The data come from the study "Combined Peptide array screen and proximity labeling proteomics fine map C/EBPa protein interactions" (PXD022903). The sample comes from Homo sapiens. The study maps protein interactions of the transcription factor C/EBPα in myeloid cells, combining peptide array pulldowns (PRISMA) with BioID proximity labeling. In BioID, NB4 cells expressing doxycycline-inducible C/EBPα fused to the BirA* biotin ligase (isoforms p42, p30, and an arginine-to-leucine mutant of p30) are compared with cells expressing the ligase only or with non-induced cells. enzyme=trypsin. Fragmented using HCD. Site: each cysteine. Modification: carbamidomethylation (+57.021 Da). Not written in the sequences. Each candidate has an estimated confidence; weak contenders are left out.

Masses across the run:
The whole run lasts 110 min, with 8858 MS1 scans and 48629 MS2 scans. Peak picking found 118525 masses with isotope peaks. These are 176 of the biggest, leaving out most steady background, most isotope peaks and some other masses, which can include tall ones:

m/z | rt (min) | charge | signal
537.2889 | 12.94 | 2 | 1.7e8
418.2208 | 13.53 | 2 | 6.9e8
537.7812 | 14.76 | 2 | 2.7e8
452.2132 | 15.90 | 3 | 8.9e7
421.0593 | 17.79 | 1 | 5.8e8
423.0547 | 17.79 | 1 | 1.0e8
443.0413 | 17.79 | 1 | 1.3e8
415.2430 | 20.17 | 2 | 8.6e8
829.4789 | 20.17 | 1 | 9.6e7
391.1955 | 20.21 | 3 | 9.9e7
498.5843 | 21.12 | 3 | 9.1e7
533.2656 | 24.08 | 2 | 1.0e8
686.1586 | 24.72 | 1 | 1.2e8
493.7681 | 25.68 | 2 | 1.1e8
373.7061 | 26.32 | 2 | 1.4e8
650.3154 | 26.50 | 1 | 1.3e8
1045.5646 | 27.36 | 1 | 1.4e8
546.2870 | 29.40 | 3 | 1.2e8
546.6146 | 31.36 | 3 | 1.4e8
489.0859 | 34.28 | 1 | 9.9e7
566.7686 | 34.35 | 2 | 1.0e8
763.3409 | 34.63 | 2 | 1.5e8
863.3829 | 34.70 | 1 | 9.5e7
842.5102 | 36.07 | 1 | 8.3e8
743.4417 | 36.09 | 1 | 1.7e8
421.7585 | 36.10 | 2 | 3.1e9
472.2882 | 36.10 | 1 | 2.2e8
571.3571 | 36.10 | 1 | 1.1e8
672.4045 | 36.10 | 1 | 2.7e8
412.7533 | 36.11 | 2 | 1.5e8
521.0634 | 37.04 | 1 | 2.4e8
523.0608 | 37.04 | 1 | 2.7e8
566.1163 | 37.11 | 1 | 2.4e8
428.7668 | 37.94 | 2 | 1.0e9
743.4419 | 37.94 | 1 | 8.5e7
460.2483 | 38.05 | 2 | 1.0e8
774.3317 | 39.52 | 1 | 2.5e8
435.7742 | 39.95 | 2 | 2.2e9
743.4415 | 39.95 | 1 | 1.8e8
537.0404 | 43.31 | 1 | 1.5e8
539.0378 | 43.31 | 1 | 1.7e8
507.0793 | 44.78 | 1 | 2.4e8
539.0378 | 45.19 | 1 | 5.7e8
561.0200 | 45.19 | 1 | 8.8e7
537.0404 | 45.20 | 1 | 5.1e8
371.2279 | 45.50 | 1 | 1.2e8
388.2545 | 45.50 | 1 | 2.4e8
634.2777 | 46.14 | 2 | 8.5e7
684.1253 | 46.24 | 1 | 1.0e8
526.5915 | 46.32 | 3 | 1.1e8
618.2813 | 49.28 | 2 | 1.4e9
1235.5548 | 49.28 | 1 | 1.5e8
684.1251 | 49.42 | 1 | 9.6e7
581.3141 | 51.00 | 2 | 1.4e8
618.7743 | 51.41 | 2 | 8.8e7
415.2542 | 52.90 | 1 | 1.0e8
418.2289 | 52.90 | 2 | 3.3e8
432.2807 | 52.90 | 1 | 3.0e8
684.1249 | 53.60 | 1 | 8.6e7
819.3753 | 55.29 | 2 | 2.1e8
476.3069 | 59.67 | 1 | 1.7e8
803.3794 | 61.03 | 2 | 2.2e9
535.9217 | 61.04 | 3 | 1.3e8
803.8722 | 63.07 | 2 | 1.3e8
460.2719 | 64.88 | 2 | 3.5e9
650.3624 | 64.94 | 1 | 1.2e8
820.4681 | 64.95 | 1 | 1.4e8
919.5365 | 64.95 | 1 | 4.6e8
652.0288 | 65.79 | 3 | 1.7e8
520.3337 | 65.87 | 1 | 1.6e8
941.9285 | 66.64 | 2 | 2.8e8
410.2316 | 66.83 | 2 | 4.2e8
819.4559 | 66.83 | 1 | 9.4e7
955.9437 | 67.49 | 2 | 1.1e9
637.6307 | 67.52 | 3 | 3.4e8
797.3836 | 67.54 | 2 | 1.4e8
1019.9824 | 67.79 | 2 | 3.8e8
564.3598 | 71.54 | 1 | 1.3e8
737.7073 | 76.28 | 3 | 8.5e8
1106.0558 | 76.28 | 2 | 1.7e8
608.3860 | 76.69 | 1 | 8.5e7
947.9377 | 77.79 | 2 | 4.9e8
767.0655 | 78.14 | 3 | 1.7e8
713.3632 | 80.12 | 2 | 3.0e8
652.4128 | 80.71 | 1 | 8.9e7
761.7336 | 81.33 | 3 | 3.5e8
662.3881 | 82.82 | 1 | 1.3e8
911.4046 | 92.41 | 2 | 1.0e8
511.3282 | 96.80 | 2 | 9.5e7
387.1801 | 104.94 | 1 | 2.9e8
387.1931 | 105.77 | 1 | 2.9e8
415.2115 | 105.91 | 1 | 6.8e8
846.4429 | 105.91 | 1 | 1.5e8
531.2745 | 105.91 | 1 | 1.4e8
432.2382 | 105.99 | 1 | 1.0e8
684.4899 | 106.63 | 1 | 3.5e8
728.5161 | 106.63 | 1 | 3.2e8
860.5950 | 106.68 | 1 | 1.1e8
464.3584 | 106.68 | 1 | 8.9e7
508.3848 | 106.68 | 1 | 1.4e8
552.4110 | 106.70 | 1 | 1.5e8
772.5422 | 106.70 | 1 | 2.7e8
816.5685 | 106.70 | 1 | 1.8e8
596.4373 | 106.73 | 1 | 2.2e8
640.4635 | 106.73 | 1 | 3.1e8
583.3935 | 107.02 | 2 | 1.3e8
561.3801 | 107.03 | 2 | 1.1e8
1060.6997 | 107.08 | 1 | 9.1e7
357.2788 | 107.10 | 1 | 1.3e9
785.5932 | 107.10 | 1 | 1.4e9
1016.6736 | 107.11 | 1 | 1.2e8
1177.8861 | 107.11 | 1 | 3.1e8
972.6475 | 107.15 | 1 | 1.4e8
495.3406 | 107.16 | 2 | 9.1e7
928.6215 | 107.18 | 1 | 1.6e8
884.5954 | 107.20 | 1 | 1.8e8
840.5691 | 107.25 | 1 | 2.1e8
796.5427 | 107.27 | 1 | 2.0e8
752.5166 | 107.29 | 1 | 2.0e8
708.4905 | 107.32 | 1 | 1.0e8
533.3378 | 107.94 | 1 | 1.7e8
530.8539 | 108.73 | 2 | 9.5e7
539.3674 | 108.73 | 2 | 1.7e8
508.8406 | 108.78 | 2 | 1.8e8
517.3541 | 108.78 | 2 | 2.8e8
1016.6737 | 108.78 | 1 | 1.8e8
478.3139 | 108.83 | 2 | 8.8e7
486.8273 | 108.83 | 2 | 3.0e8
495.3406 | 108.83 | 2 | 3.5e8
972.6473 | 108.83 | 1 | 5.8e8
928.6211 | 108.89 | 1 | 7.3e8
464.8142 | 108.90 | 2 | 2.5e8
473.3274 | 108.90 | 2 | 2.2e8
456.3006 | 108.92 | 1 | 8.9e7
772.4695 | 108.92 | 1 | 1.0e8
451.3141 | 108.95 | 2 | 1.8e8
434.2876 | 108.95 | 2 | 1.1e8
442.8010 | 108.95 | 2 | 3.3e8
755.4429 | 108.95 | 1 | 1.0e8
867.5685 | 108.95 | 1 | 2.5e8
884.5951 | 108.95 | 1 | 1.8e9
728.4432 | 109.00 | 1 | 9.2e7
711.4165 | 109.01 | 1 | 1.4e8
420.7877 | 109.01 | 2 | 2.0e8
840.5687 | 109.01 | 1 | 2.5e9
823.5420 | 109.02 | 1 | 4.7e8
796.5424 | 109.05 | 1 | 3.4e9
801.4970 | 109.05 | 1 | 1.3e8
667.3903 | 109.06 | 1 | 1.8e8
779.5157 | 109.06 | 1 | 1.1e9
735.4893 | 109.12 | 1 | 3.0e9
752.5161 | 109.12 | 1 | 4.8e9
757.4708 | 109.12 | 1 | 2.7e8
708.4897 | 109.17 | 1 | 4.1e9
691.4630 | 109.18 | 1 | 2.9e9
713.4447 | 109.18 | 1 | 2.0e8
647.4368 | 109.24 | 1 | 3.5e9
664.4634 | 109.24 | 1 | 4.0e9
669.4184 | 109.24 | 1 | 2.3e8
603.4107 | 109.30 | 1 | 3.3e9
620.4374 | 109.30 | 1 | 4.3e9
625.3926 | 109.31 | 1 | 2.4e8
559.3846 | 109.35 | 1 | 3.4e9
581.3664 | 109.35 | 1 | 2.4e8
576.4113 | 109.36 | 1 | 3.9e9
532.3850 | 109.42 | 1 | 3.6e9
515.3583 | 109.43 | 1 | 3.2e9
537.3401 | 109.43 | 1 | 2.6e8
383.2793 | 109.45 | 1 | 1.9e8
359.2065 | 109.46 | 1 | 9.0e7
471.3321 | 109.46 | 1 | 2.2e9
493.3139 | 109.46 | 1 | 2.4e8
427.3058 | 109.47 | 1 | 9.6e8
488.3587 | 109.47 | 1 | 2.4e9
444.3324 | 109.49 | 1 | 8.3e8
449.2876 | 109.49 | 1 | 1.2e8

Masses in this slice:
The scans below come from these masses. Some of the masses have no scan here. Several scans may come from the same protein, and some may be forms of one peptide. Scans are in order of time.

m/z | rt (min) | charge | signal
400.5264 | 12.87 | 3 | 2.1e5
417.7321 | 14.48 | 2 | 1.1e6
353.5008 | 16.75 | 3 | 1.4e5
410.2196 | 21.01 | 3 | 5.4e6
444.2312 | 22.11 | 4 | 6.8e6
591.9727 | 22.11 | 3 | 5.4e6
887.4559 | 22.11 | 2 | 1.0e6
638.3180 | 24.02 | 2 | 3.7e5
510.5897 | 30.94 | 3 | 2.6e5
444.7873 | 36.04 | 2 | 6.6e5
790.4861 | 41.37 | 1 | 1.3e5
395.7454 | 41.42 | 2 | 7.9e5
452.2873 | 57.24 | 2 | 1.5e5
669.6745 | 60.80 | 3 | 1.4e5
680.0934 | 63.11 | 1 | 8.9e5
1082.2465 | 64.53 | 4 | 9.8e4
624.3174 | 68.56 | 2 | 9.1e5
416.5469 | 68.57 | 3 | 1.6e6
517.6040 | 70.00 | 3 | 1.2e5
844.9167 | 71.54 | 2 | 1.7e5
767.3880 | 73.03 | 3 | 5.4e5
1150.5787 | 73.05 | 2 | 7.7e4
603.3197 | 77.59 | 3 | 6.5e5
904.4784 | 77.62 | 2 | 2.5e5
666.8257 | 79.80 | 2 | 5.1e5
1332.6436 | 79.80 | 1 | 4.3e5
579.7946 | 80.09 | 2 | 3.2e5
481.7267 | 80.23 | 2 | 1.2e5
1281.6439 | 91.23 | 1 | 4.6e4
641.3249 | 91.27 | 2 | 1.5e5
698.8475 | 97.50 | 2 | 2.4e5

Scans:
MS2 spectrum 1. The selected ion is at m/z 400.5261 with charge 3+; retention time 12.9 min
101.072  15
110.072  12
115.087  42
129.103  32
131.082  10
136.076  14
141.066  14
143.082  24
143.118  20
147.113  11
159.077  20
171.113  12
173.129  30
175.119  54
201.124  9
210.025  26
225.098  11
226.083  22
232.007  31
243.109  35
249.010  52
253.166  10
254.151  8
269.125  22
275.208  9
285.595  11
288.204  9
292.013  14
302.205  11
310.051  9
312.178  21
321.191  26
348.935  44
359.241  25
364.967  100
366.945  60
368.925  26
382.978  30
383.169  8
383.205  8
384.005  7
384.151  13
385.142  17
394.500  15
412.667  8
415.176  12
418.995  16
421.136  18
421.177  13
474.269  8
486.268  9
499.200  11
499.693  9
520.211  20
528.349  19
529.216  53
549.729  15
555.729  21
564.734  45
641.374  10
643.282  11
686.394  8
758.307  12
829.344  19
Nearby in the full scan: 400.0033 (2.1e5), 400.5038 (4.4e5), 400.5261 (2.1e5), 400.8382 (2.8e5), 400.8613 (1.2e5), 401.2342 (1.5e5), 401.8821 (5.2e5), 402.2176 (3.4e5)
Suggested sequence: VATVADTDDHR [0.90]
Protein: Lethal(3)malignant brain tumor-like protein 3 (L3MBTL3, Q96JM7)
Peak identities: Imm-H (110.072); a2 (143.118); b2 (171.113); y1 (175.119); b3-H2O (254.151); y2 (312.178); y7 2+ (415.176); y5 (643.282); y6 (758.307); y7 (829.344)

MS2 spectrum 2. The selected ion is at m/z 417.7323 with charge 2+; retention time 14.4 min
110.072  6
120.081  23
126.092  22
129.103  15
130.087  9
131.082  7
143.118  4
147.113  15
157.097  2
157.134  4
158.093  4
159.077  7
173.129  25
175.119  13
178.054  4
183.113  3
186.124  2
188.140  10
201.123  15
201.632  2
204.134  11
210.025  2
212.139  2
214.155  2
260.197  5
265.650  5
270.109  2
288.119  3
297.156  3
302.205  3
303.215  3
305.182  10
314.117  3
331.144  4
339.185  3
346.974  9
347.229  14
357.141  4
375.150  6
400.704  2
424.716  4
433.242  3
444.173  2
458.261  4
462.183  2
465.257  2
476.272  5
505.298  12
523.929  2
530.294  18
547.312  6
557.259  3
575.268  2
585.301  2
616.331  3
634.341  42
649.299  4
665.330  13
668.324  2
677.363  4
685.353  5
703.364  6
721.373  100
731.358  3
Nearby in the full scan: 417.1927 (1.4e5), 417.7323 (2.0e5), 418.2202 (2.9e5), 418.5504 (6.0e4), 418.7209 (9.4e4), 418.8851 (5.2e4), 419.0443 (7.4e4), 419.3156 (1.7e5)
Suggested sequence: ISSAESLK [0.99]
Protein: Ovalbumin (SERPINB14, P01012, Gallus gallus), a common contaminant
Peak identities: y1-H2O (129.103); y1-NH3 (130.087); int SA-CO (131.082); y1 (147.113); int SA (159.077); a2 (173.129); b2-H2O (183.113); b2 (201.123); y2 (260.197); int SAE-H2O (270.109); int SAE (288.119); y3 (347.229); int SSAE (375.150); y4-H2O (458.261); y4 (476.272); y5 (547.312); b6-H2O (557.259); b6 (575.268); y6-H2O (616.331); y6 (634.341); y7-H2O (703.364); y7 (721.373)

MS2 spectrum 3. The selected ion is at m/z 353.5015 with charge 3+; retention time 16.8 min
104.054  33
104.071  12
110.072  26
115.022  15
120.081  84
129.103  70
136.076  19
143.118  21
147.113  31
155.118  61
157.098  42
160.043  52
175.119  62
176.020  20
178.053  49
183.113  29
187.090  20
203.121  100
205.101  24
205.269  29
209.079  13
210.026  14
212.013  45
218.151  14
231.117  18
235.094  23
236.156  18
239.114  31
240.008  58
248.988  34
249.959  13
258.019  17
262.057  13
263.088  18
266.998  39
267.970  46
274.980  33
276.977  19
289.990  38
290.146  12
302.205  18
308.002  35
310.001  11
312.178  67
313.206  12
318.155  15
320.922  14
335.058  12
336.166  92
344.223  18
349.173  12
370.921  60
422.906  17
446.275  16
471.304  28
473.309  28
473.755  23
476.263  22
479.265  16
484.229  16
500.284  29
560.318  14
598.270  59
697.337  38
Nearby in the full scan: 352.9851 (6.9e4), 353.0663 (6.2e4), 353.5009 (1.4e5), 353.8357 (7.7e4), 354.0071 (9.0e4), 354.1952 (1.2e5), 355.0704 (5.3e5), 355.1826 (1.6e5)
Suggested sequence: VMMVNGDHR [0.99]
Protein: Histone-lysine N-methyltransferase EZH2 (EZH2, Q15910)
Peak identities: Imm-M (104.054); Imm-H (110.072); y1 (175.119); a2 (203.121); y3-H2O 2+ (205.101); b2 (231.117); y2 (312.178); y6 2+ (349.173); y4 (484.229); y5 (598.270); y6 (697.337)

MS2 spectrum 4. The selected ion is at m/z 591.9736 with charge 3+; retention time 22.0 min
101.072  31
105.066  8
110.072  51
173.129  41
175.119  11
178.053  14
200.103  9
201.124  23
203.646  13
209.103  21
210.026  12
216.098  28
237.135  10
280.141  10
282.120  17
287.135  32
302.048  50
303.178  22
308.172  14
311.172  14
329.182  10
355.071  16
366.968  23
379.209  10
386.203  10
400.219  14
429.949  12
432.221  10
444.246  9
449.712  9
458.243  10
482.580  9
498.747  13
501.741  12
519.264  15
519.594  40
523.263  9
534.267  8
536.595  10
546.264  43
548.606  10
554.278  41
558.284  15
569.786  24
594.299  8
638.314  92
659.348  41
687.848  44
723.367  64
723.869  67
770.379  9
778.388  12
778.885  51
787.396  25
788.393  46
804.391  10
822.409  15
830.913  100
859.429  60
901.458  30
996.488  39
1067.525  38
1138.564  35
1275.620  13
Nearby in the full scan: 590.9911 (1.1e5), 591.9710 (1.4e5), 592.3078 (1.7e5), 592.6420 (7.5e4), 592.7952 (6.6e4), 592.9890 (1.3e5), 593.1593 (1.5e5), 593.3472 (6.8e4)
Suggested sequence: ISQAVHAAHAEINEAGR [0.99]
Protein: Ovalbumin (SERPINB14, P01012, Gallus gallus), a common contaminant
Peak identities: Imm-Q (101.072); Imm-H (110.072); a2 (173.129); y1 (175.119); int QA (200.103); b2 (201.124); int HA (209.103); int SQ (216.098); int VH (237.135); int HAA (280.141); int SQA (287.135); y3 (303.178); int AVH (308.172); b3-H2O (311.172); b3 (329.182); int AVHA (379.209); int SQAV (386.203); b4 (400.219); y4 (432.221); b9 2+ (458.243); y14 3+ (482.580); y9 2+ (498.747); y10 2+ (534.267); y5 (546.264); y16 3+ (554.278); b11 2+ (558.284); y11 2+ (569.786); y12 2+ (638.314); y6 (659.348); y13 2+ (687.848); y14 2+ (723.367); y14 2+ isotope (723.869); y7-H2O (770.379); y15-H2O 2+ (778.388); y15-NH3 2+ (778.885); y15 2+ (787.396); y7 (788.393); y16 2+ (830.913); y8 (859.429); y9 (996.488); y10 (1067.525); y11 (1138.564); y12 (1275.620)

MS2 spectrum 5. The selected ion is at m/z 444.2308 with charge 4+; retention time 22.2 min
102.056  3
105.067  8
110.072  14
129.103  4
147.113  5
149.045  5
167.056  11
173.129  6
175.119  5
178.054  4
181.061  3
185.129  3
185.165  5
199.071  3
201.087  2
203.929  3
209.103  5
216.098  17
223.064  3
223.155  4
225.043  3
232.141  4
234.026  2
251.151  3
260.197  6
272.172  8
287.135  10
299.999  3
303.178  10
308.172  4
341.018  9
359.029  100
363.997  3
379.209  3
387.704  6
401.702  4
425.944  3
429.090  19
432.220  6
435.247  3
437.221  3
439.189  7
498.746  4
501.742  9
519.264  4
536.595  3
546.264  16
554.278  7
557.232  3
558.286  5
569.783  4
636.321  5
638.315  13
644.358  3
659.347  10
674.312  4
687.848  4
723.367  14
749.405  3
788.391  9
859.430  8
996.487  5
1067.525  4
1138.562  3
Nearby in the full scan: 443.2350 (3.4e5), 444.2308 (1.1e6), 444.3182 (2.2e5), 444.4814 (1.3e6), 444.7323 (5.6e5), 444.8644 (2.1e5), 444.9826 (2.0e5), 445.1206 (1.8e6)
The same neutral mass as scan 4, in a different charge state and at about the same time. Shared peaks include scan 4's y9 2+, y10, y11, y11 2+, y12 2+, y13 2+, y14 2+ and y16 3+.
Suggested sequence: ISQAVHAAHAEINEAGR [0.99]
Protein: Ovalbumin (SERPINB14, P01012, Gallus gallus), a common contaminant
Peak identities: Imm-E (102.056); Imm-H (110.072); a2 (173.129); y1 (175.119); y2 (232.141); int SQA (287.135); y3 (303.178); int AVH (308.172); int AVHA (379.209); y4 (432.220); y9 2+ (498.746); y5 (546.264); y16 3+ (554.278); b11 2+ (558.286); y11 2+ (569.783); y12 2+ (638.315); y6 (659.347); y13 2+ (687.848); y14 2+ (723.367); y7 (788.391); y8 (859.430); y9 (996.487); y10 (1067.525); y11 (1138.562)

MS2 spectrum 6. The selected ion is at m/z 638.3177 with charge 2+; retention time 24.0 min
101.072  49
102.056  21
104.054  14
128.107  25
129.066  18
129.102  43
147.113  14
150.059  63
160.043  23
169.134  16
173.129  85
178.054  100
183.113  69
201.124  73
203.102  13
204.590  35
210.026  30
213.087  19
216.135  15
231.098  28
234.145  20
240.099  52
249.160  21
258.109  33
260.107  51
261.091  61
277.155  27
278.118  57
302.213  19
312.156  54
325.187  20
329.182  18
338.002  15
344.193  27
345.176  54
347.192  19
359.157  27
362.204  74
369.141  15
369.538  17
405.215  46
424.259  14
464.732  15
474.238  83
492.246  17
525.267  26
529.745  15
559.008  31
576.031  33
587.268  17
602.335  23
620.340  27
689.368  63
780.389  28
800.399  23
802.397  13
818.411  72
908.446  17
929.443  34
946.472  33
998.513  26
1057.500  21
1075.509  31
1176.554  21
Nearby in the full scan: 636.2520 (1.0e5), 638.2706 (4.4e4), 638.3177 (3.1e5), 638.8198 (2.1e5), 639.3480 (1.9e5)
Suggested sequence: VTEQESKPVQM [0.99]
Protein: Ovalbumin (SERPINB14, P01012, Gallus gallus), a common contaminant
Peak identities: Imm-Q (101.072); Imm-E (102.056); Imm-M (104.054); y1 (150.059); a2 (173.129); b2-H2O (183.113); b2 (201.124); int TE-CO (203.102); int TE-H2O (213.087); int SK (216.135); int TE (231.098); int EQ-H2O (240.099); int EQ (258.109); y2-H2O (260.107); y2-NH3 (261.091); y2 (278.118); b3-H2O (312.156); int PVQ (325.187); int ESK (345.176); int TEQ (359.157); y8-H2O 2+ (464.732); y4 (474.238); y9-NH3 2+ (529.745); b5 (587.268); y5 (602.335); y6 (689.368); y7-H2O (800.399); b7 (802.397); y7 (818.411); y8-NH3 (929.443); y8 (946.472); b9 (998.513); y9-H2O (1057.500); y9 (1075.509); y10 (1176.554)

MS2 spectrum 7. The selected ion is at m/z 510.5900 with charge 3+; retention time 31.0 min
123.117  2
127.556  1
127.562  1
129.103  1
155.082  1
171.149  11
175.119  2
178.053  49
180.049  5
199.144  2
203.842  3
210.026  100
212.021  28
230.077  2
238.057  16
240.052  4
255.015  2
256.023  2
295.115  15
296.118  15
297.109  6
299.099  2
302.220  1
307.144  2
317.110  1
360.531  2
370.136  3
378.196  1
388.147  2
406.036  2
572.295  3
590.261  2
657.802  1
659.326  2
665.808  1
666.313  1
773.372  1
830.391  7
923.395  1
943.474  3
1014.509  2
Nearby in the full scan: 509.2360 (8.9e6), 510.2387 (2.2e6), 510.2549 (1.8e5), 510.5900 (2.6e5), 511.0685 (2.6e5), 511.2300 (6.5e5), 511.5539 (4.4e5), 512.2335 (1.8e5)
Suggested sequence: VVDNSALGNSPYHR at M+1 [0.90]
Protein: Large ribosomal subunit protein uL14m (MRPL14, Q6P1L8)
Peak identities: a2 (171.149); y1 (175.119); b2 (199.144); y4 (572.295); y5 (659.326); y12 2+ (665.808); y12 2+ isotope (666.313); y6 (773.372); y7 (830.391); y8 (943.474); y9 (1014.509)

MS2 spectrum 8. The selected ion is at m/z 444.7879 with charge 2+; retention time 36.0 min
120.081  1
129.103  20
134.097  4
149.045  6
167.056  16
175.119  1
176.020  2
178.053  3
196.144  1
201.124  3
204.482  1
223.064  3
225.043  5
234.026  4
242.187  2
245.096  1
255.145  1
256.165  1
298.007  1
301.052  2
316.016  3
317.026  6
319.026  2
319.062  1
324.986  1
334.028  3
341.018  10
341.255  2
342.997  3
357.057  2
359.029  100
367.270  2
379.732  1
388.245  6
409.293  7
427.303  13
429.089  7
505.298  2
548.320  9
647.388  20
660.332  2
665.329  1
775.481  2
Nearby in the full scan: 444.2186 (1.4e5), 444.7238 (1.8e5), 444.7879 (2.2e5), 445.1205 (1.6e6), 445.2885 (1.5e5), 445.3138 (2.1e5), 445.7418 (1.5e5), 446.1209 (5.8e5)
Suggested sequence: IKVYLPR [0.95]
Protein: Ovalbumin (SERPINB14, P01012, Gallus gallus), a common contaminant
Peak identities: y1 (175.119); b2 (242.187); y2-NH3 (255.145); b3 (341.255); y6-NH3 2+ (379.732); y6 2+ (388.245); y4 (548.320); y5 (647.388); y6 (775.481)

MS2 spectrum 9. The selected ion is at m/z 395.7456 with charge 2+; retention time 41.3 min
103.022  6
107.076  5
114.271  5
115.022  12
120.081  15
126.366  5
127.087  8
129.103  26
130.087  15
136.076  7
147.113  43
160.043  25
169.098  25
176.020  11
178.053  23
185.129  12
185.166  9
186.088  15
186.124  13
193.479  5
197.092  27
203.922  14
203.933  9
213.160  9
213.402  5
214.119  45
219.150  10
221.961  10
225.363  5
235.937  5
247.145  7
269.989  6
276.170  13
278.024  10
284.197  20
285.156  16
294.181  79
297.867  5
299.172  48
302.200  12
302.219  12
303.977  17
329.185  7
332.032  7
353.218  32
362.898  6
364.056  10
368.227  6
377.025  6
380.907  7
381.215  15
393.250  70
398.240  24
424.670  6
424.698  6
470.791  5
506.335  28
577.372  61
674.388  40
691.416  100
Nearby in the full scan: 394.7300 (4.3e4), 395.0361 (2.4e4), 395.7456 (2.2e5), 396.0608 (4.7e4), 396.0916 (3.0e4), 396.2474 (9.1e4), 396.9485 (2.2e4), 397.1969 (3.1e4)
Suggested sequence: VNAIVFK [0.99]
Protein: Ovalbumin (SERPINB14, P01012, Gallus gallus), a common contaminant
Peak identities: Imm-F (120.081); y1-H2O (129.103); y1-NH3 (130.087); y1 (147.113); int AI (185.129); int IV-CO (185.166); int NA (186.088); a2 (186.124); b2-NH3 (197.092); int IV (213.160); b2 (214.119); int VF-CO (219.150); int VF (247.145); y2-H2O (276.170); int AIV (284.197); b3 (285.156); y2 (294.181); int NAI (299.172); b4-NH3 (381.215); y3 (393.250); b4 (398.240); y4 (506.335); y5 (577.372); y6-NH3 (674.388); y6 (691.416)

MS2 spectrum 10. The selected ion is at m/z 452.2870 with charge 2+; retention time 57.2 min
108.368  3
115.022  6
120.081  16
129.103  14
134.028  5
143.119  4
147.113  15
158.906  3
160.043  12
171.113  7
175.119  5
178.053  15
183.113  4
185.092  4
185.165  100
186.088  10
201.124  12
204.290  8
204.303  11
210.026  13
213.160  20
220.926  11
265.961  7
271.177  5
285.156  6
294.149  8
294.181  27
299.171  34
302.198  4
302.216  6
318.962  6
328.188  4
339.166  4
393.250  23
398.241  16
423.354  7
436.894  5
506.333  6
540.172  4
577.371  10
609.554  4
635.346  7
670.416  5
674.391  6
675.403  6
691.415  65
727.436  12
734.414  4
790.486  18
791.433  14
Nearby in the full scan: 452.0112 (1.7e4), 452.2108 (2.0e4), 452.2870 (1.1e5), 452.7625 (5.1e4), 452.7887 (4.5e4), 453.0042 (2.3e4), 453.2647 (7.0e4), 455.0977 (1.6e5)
Relative to scan 9, the neutral mass is about 113.08 Da heavier. Shared peaks include that scan's y1, y2, y3, y4, y5 and y6. Moved by the same mass: that scan's b3 to 398.241 (b4 here).
Suggested sequence: LVNAIVFK [0.99]
Protein: Ovalbumin (SERPINB14, P01012, Gallus gallus), a common contaminant
Peak identities: Imm-F (120.081); y1-H2O (129.103); y1 (147.113); a2 (185.165); int NA (186.088); b2 (213.160); int VNA (285.156); y2 (294.181); int NAI (299.171); y3 (393.250); b4 (398.241); y4 (506.333); y5 (577.371); y6-NH3 (674.391); y6 (691.415); y7 (790.486)

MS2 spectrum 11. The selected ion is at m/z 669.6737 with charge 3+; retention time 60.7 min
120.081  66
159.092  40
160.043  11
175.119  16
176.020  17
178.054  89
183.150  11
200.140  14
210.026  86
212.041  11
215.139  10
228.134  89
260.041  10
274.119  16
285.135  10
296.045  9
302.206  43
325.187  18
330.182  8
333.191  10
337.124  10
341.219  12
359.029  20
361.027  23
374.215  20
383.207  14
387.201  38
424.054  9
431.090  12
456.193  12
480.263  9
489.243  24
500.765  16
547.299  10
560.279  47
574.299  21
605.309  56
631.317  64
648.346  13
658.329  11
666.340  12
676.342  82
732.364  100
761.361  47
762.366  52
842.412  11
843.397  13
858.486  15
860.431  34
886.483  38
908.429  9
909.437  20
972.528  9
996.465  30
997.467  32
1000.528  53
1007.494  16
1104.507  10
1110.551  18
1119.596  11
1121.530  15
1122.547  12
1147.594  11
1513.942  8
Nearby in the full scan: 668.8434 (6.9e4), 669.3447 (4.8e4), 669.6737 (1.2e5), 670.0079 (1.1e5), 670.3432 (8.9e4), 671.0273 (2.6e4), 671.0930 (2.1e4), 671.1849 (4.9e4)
Suggested sequence: YRGGLEPINFQTAADQAR [0.99]
Protein: Ovalbumin (SERPINB14, P01012, Gallus gallus), a common contaminant
Peak identities: Imm-F (120.081); y1 (175.119); int IN-CO (200.140); int IN (228.134); int PIN (325.187); y3 (374.215); b7 2+ (387.201); y4 (489.243); b9 2+ (500.765); b5 (547.299); y5 (560.279); b10 2+ (574.299); y6 (631.317); a6 (648.346); b6-H2O (658.329); y12 2+ (666.340); b6 (676.342); y7 (732.364); y8-H2O (842.412); y8-NH3 (843.397); a8 (858.486); y8 (860.431); b8 (886.483); b17-NH3 2+ (908.429); a9 (972.528); b9 (1000.528); y9 (1007.494); y10-NH3 (1104.507); a10 (1119.596); y10 (1121.530); b10 (1147.594)

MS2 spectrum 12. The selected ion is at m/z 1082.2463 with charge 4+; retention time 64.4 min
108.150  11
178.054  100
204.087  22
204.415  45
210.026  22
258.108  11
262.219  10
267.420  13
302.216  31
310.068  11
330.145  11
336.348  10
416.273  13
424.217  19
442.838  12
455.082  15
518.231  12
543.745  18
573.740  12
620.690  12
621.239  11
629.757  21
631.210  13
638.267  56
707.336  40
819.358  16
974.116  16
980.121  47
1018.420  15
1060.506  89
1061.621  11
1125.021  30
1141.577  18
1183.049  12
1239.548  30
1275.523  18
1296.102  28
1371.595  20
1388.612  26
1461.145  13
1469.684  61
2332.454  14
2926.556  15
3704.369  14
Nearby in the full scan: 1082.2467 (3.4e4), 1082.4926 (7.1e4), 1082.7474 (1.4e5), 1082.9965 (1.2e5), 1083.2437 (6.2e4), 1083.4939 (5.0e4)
Suggested sequence: [+42.0106]-M[+15.9949]NQTDKNQQEIPSYLNDEPPEGSMKDHPQQQPGMLSR [0.90]
Protein: Transmembrane protein 263 (TMEM263, Q8WUH6)
Peak identities: int QE (258.108); b9 2+ (573.740); b10-NH3 2+ (629.757); b5-NH3 (631.210); b10 2+ (638.267); y19 3+ (707.336); y26 3+ (980.121); b8 (1018.420); y19 2+ (1060.506); y20 2+ (1125.021); y10 (1141.577); y22 2+ (1239.548); b10 (1275.523); y23 2+ (1296.102); b11-NH3 (1371.595); b11 (1388.612); y26-NH3 2+ (1461.145); y26 2+ (1469.684)

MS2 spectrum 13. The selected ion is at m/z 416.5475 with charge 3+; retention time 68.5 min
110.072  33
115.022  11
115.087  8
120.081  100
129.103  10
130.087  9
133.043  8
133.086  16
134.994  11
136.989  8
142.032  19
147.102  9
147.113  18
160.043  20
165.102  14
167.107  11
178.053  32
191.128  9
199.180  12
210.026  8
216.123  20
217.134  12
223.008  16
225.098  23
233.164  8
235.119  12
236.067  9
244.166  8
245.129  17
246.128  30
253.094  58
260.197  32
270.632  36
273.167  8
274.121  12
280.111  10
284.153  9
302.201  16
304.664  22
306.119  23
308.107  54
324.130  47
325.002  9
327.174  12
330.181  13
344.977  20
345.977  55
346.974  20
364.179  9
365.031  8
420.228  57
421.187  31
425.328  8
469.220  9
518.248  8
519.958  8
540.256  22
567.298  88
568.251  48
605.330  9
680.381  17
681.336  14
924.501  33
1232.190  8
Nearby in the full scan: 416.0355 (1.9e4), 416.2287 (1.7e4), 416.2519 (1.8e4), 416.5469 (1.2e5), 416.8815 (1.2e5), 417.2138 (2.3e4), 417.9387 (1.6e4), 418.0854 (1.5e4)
Suggested sequence: ADHPFLFCIK [0.99]
Protein: Ovalbumin (SERPINB14, P01012, Gallus gallus), a common contaminant
Peak identities: Imm-H (110.072); Imm-F (120.081); y1-H2O (129.103); y1-NH3 (130.087); Imm-C(cam) (133.043); y1 (147.113); int PF-CO (217.134); int DH-CO (225.098); int HP (235.119); int PF (245.129); int CI-CO (246.128); int DH (253.094); y2 (260.197); int CI (274.121); int FC-CO (280.111); y4 2+ (284.153); b3-H2O (306.119); int FC (308.107); b3 (324.130); y3 (420.228); b4 (421.187); a5 (540.256); y4 (567.298); b5 (568.251); y5 (680.381); b6 (681.336); y7 (924.501)

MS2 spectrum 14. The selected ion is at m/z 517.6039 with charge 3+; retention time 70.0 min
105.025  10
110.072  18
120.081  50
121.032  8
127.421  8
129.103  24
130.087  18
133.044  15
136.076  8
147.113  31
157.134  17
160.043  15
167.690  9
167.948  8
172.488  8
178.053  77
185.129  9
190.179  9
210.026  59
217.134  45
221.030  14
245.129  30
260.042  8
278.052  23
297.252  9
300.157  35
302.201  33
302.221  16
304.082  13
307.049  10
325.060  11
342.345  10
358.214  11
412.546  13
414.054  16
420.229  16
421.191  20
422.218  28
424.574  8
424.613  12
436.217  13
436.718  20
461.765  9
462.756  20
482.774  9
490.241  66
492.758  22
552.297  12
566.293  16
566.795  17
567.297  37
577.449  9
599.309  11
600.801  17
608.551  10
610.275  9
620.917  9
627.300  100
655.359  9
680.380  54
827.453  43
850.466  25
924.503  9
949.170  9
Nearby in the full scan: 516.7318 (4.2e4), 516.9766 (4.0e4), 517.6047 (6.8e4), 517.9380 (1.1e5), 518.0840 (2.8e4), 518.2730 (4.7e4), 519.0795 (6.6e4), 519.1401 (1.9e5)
Compared with scan 13, the neutral mass is about 303.17 Da heavier. Shared peaks include scan 13's y1, y3, y4, y5 and y7. Moved by the same mass: scan 13's b3 to 627.300 (b5 here).
Suggested sequence: FRADHPFLFCIK [0.99]
Protein: Ovalbumin (SERPINB14, P01012, Gallus gallus), a common contaminant
Peak identities: Imm-H (110.072); Imm-F (120.081); y1-H2O (129.103); y1-NH3 (130.087); Imm-C(cam) (133.044); y1 (147.113); int PFL (358.214); y3 (420.229); int LFC (421.191); b7 2+ (436.217); y7 2+ (462.756); b4 (490.241); b8 2+ (492.758); b9 2+ (566.293); b9 2+ isotope (566.795); y4 (567.297); a5 (599.309); b5-NH3 (610.275); b5 (627.300); y5 (680.380); y6 (827.453); y7 (924.503)

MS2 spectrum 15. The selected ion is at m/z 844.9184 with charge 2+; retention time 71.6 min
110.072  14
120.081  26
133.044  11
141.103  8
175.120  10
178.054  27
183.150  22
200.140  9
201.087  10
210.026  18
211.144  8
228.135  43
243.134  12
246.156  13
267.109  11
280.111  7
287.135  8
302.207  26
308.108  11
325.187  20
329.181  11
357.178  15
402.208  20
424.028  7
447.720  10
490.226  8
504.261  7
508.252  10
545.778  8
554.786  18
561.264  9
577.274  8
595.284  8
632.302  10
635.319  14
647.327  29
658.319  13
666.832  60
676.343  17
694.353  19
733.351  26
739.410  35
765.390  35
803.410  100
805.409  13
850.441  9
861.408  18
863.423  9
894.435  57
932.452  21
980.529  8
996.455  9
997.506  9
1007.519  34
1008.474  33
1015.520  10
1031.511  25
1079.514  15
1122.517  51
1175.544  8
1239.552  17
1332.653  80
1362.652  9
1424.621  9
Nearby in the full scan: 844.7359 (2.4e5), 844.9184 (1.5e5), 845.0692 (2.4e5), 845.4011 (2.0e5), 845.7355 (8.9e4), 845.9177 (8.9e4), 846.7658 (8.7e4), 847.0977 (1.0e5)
Suggested sequence: GGLEPINFQTAADQ[+0.9840]AR [0.98]
Protein: Ovalbumin (SERPINB14, P01012, Gallus gallus), a common contaminant
Peak identities: Imm-F (120.081); y1 (175.120); a3 (200.140); b3 (228.135); y2 (246.156); int PIN (325.187); a4 (329.181); b4 (357.178); y4 (490.226); y5 (561.264); y6 (632.302); y12-NH3 2+ (658.319); y12 2+ (666.832); y7 (733.351); y8 (861.408); y9 (1008.474); y10 (1122.517); y12 (1332.653)

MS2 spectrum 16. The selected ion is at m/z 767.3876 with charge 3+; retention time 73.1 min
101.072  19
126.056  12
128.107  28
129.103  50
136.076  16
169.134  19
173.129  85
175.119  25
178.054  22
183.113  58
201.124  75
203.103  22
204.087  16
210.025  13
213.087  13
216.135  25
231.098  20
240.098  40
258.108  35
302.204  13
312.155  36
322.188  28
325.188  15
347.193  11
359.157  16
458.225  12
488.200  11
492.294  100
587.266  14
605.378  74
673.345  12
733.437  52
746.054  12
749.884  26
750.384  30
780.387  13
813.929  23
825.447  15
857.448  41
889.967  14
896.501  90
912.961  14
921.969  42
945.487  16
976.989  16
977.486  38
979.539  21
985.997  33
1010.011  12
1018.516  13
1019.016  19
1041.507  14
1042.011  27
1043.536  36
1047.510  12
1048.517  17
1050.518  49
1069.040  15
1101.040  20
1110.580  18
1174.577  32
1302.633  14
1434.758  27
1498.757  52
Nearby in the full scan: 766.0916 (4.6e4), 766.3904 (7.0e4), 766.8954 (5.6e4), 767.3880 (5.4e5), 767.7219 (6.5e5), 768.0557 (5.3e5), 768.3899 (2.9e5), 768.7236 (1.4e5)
Compared with scan 6, this peptide measures about 1024.52 Da heavier. Shared peaks include scan 6's b2 and b5. Shifted by that mass: that scan's y1 to 1174.577 (y9 here), y2 to 1302.633 (y10 here), y4 to 1498.757 (y12 here).
Suggested sequence: VTEQESKPVQMM[+15.9949]YQIGLFR [0.98]
Protein: Ovalbumin (SERPINB14, P01012, Gallus gallus), a common contaminant
Peak identities: Imm-Q (101.072); Imm-Y (136.076); a2 (173.129); y1 (175.119); b2-H2O (183.113); b2 (201.124); int TE-CO (203.103); int TE-H2O (213.087); int SK (216.135); int TE (231.098); int EQ-H2O (240.098); int EQ (258.108); b3-H2O (312.155); y2 (322.188); int PVQ (325.188); int TEQ (359.157); b4 (458.225); int TEQE (488.200); y4 (492.294); b5 (587.266); y5 (605.378); y6 (733.437); p-CH4SO 3+ (746.054); y12 2+ (749.884); y12 2+ isotope (750.384); y13 2+ (813.929); y14-CH4SO 2+ (825.447); y14 2+ (857.448); y15-CH4SO 2+ (889.967); y7 (896.501); y15-H2O 2+ (912.961); y15 2+ (921.969); y16-H2O 2+ (976.989); y16-NH3 2+ (977.486); y8-CH4SO (979.539); y16 2+ (985.997); y17-CH4SO 2+ (1018.516); y17-CH4SO 2+ isotope (1019.016); y17-H2O 2+ (1041.507); y17-NH3 2+ (1042.011); y8 (1043.536); y17 2+ (1050.518); y18-CH4SO 2+ (1069.040); y18 2+ (1101.040); y9-CH4SO (1110.580); y9 (1174.577); y10 (1302.633); y12-CH4SO (1434.758); y12 (1498.757)

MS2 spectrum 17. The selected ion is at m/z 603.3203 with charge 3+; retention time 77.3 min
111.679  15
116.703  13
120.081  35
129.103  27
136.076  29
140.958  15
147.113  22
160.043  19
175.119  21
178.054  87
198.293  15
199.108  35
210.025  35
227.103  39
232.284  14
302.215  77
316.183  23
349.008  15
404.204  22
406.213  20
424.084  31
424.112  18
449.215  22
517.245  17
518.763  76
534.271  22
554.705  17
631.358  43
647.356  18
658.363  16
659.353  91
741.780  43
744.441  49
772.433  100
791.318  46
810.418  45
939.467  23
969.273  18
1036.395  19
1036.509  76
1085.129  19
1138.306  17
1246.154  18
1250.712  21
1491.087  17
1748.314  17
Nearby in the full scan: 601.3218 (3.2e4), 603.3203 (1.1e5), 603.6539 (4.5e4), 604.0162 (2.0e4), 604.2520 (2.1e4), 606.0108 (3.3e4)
Suggested sequence: ERYPILPEYLQCVK [0.99]
Protein: Ovalbumin (SERPINB14, P01012, Gallus gallus), a common contaminant
Peak identities: y1-H2O (129.103); Imm-Y (136.076); y1 (147.113); y3 (406.213); b3 (449.215); y4-NH3 (517.245); y8 2+ (518.763); y4 (534.271); a5 (631.358); y5 (647.356); b5 (659.353); a6 (744.441); b6 (772.433); y6 (810.418); y7 (939.467); y8 (1036.509)

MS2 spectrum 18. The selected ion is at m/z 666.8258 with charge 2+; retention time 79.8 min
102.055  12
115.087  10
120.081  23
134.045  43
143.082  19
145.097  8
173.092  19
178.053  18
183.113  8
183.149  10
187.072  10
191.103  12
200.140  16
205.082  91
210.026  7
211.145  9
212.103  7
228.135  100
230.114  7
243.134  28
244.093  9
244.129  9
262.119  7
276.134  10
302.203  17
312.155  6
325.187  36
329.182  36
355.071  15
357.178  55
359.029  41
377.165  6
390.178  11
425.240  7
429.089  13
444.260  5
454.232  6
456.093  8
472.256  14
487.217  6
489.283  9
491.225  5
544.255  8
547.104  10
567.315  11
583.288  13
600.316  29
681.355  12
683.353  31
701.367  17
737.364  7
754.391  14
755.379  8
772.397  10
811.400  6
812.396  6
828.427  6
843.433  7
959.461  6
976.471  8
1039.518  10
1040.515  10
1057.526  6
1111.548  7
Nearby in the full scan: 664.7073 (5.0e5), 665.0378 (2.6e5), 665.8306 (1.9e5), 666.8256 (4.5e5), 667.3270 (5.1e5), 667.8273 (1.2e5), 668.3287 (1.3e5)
Relative to scan 15, the neutral mass is about 356.19 Da lighter. Shared peaks include that scan's b3 and b4. Moved by the same mass: that scan's y4 to 134.045 (y1 here), y5 to 205.082 (y2 here), y7 to 377.165 (y4 here), y12 to 976.471 (y9 here).
Suggested sequence: GGLEPINFQTAAD [0.99]
Protein: Ovalbumin (SERPINB14, P01012, Gallus gallus), a common contaminant
Peak identities: Imm-E (102.055); int AA-CO (115.087); Imm-F (120.081); y1 (134.045); int AA (143.082); int TA-CO (145.097); int TA (173.092); int PI-CO (183.149); y2-H2O (187.072); a3 (200.140); y2 (205.082); int PI (211.145); int QT-H2O (212.103); b3 (228.135); int QT (230.114); int LE (243.134); int TAA (244.129); int NF (262.119); int FQ (276.134); int PIN (325.187); a4 (329.182); b4 (357.178); y4 (377.165); int NFQ (390.178); b5 (454.232); int PINF (472.256); y5-H2O (487.217); int NFQT (491.225); b6 (567.315); int PINFQ (600.316); b7 (681.355); int PINFQT (701.367); b8-NH3 (811.400); b8-NH3 isotope (812.396); b8 (828.427); y9 (976.471); b10-H2O (1039.518); b10-NH3 (1040.515); b10 (1057.526); b11-NH3 (1111.548)

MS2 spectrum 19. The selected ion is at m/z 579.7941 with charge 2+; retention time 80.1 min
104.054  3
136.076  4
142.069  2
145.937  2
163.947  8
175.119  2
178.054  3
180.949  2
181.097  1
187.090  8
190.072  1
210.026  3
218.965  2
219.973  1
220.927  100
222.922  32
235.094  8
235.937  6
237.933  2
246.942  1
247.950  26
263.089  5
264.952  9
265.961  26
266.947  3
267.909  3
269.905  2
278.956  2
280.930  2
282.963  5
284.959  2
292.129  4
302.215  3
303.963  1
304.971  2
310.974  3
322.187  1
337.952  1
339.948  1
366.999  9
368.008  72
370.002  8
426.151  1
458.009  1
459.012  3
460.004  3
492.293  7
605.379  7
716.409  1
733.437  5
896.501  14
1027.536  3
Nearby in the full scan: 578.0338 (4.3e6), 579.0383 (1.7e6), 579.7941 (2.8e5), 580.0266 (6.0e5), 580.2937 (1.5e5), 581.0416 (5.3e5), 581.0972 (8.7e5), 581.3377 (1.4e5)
Compared with scan 16, the neutral mass is about 1141.57 Da lighter. The peaks in common include that scan's y1, y2, y4, y5, y6 and y7.
Suggested sequence: MMYQIGLFR [0.90]
Protein: Ovalbumin (SERPINB14, P01012, Gallus gallus), a common contaminant
Peak identities: Imm-M (104.054); Imm-Y (136.076); y1 (175.119); a2 (235.094); b2 (263.089); y2 (322.187); b3 (426.151); y4 (492.293); y5 (605.379); y6-NH3 (716.409); y6 (733.437); y7 (896.501); y8 (1027.536)

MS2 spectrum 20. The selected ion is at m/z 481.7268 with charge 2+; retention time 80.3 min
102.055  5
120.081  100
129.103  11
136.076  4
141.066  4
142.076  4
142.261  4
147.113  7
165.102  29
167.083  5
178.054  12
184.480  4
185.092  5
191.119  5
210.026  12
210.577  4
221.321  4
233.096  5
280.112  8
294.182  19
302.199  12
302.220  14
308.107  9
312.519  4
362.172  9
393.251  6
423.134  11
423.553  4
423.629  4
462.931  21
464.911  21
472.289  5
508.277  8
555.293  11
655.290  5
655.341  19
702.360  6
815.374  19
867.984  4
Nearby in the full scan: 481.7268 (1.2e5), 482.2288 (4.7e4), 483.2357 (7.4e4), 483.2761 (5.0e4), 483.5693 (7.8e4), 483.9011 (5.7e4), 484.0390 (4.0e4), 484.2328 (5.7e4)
Suggested sequence: FCFDVFK [0.99]
Protein: Ovalbumin (SERPINB14, P01012, Gallus gallus), a common contaminant
Peak identities: Imm-F (120.081); y1-H2O (129.103); y1 (147.113); a2 (280.112); y2 (294.182); b2 (308.107); int FDV (362.172); y3 (393.251); int CFD (423.134); y4 (508.277); y5 (655.341); y6 (815.374)

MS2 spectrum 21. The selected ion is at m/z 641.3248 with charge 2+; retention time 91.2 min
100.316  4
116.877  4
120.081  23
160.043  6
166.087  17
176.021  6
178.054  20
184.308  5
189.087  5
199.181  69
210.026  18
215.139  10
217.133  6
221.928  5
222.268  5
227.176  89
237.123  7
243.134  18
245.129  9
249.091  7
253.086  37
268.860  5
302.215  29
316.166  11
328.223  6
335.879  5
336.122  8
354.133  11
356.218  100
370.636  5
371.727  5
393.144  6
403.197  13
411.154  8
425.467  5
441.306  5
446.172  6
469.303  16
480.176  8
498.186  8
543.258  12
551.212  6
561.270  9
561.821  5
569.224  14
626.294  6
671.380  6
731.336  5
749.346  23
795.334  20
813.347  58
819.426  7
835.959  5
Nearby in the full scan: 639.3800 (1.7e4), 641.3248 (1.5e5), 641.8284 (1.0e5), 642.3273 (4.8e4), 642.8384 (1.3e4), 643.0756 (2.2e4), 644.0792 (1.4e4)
Suggested sequence: ILELPFASGTM[+15.9949]S [0.99]
Protein: Ovalbumin (SERPINB14, P01012, Gallus gallus), a common contaminant
Peak identities: Imm-F (120.081); y2-CH4SO (189.087); a2 (199.181); int LE-CO (215.139); int PF-CO (217.133); b2 (227.176); int LE (243.134); int PF (245.129); int TM[+15.9949] (249.091); y2 (253.086); int PFA (316.166); a3 (328.223); y3-H2O (336.122); y3 (354.133); b3 (356.218); y4-H2O (393.144); int PFAS (403.197); y4 (411.154); a4 (441.306); b4 (469.303); y5-H2O (480.176); y5 (498.186); y6-H2O (551.212); int PFASGT (561.270); y6 (569.224); y8-CH4SO (749.346); y8-H2O (795.334); y8 (813.347)

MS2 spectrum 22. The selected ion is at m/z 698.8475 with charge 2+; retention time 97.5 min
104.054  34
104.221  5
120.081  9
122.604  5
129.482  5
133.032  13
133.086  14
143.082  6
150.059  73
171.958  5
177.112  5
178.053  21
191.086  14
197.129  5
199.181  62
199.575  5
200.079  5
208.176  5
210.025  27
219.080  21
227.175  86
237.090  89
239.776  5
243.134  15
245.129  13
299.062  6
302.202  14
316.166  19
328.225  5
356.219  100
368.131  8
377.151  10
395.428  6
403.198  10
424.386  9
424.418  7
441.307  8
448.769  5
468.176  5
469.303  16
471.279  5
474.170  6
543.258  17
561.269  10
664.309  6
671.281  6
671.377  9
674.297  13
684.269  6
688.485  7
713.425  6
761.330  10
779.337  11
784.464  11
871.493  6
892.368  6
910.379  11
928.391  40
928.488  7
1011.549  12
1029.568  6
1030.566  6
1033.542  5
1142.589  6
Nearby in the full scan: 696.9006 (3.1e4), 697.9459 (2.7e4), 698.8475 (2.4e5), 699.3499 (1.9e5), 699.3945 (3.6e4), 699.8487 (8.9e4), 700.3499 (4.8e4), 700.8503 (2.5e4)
Compared with scan 21, this peptide measures about 115.05 Da heavier. Shared peaks include scan 21's b2, b3 and b4. Shifted by that mass: scan 21's y2 to 368.131 (y3 here), y6 to 684.269 (y7 here), y8 to 928.391 (y9 here).
Suggested sequence: ILELPFASGTMSM [0.99]
Protein: Ovalbumin (SERPINB14, P01012, Gallus gallus), a common contaminant
Peak identities: Imm-M (104.054); Imm-F (120.081); y1 (150.059); a2 (199.181); y2-H2O (219.080); b2 (227.175); y2 (237.090); int LE (243.134); int PF (245.129); int PFA (316.166); a3 (328.225); b3 (356.219); y3 (368.131); int SGTM (377.151); int PFAS (403.198); a4 (441.307); b4 (469.303); int PFASGT (561.269); y7 (684.269); b6 (713.425); b7 (784.464); b8 (871.493); y9-H2O (910.379); y9 (928.391); b10-H2O (1011.549); b10 (1029.568); b10 isotope (1030.566); b11-H2O (1142.589)

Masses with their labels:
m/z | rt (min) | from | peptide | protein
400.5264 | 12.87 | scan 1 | VATVADTDDHR | L3MBTL3
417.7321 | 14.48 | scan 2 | ISSAESLK | SERPINB14 of Gallus gallus, a contaminant
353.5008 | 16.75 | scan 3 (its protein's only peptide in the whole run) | VMMVNGDHR | EZH2 (rests on one peptide)
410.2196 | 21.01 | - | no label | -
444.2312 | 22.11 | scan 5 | ISQAVHAAHAEINEAGR | SERPINB14 of Gallus gallus, a contaminant
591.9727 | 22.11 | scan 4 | ISQAVHAAHAEINEAGR | SERPINB14 of Gallus gallus, a contaminant
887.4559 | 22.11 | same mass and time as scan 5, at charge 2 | ISQAVHAAHAEINEAGR | SERPINB14 of Gallus gallus, a contaminant
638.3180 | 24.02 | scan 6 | VTEQESKPVQM | SERPINB14 of Gallus gallus, a contaminant
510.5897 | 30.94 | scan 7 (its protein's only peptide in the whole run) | VVDNSALGNSPYHR at M+1 | MRPL14 (rests on one peptide)
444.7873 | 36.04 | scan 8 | IKVYLPR | SERPINB14 of Gallus gallus, a contaminant
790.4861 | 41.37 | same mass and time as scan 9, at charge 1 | VNAIVFK | SERPINB14 of Gallus gallus, a contaminant
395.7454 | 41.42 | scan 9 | VNAIVFK | SERPINB14 of Gallus gallus, a contaminant
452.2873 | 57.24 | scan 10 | LVNAIVFK | SERPINB14 of Gallus gallus, a contaminant
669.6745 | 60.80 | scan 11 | YRGGLEPINFQTAADQAR | SERPINB14 of Gallus gallus, a contaminant
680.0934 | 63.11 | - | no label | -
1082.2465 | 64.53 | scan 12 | [+42.0106]-M[+15.9949]NQTDKNQQEIPSYLNDEPPEGSMKDHPQQQPGMLSR | TMEM263
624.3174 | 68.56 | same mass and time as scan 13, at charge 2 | ADHPFLFCIK | SERPINB14 of Gallus gallus, a contaminant
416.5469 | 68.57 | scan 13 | ADHPFLFCIK | SERPINB14 of Gallus gallus, a contaminant
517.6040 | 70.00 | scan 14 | FRADHPFLFCIK | SERPINB14 of Gallus gallus, a contaminant
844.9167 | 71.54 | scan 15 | GGLEPINFQTAADQ[+0.9840]AR | SERPINB14 of Gallus gallus, a contaminant
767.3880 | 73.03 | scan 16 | VTEQESKPVQMM[+15.9949]YQIGLFR | SERPINB14 of Gallus gallus, a contaminant
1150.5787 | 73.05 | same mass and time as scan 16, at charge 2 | VTEQESKPVQMM[+15.9949]YQIGLFR | SERPINB14 of Gallus gallus, a contaminant
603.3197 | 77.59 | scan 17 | ERYPILPEYLQCVK | SERPINB14 of Gallus gallus, a contaminant
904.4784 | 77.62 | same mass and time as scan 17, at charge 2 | ERYPILPEYLQCVK | SERPINB14 of Gallus gallus, a contaminant
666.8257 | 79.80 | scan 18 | GGLEPINFQTAAD | SERPINB14 of Gallus gallus, a contaminant
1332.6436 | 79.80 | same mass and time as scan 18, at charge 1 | GGLEPINFQTAAD | SERPINB14 of Gallus gallus, a contaminant
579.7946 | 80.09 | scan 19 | MMYQIGLFR | SERPINB14 of Gallus gallus, a contaminant
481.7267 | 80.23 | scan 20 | FCFDVFK | SERPINB14 of Gallus gallus, a contaminant
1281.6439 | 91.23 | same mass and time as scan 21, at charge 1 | ILELPFASGTM[+15.9949]S | SERPINB14 of Gallus gallus, a contaminant
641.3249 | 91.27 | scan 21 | ILELPFASGTM[+15.9949]S | SERPINB14 of Gallus gallus, a contaminant
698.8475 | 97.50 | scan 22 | ILELPFASGTMSM | SERPINB14 of Gallus gallus, a contaminant

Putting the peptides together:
- Scans 2, 4, 5, 6, 8, 9, 10, 11, 13, 14, 15, 16, 17, 18, 19, 20, 21 and 22: 17 peptides of Ovalbumin (SERPINB14, P01012, Gallus gallus), a common contaminant. These scans cover residues 11-17, 110-123, 126-143, 175-182, 201-219, 230-242, 279-285, 316-340 and 359-370 of its 386 residues.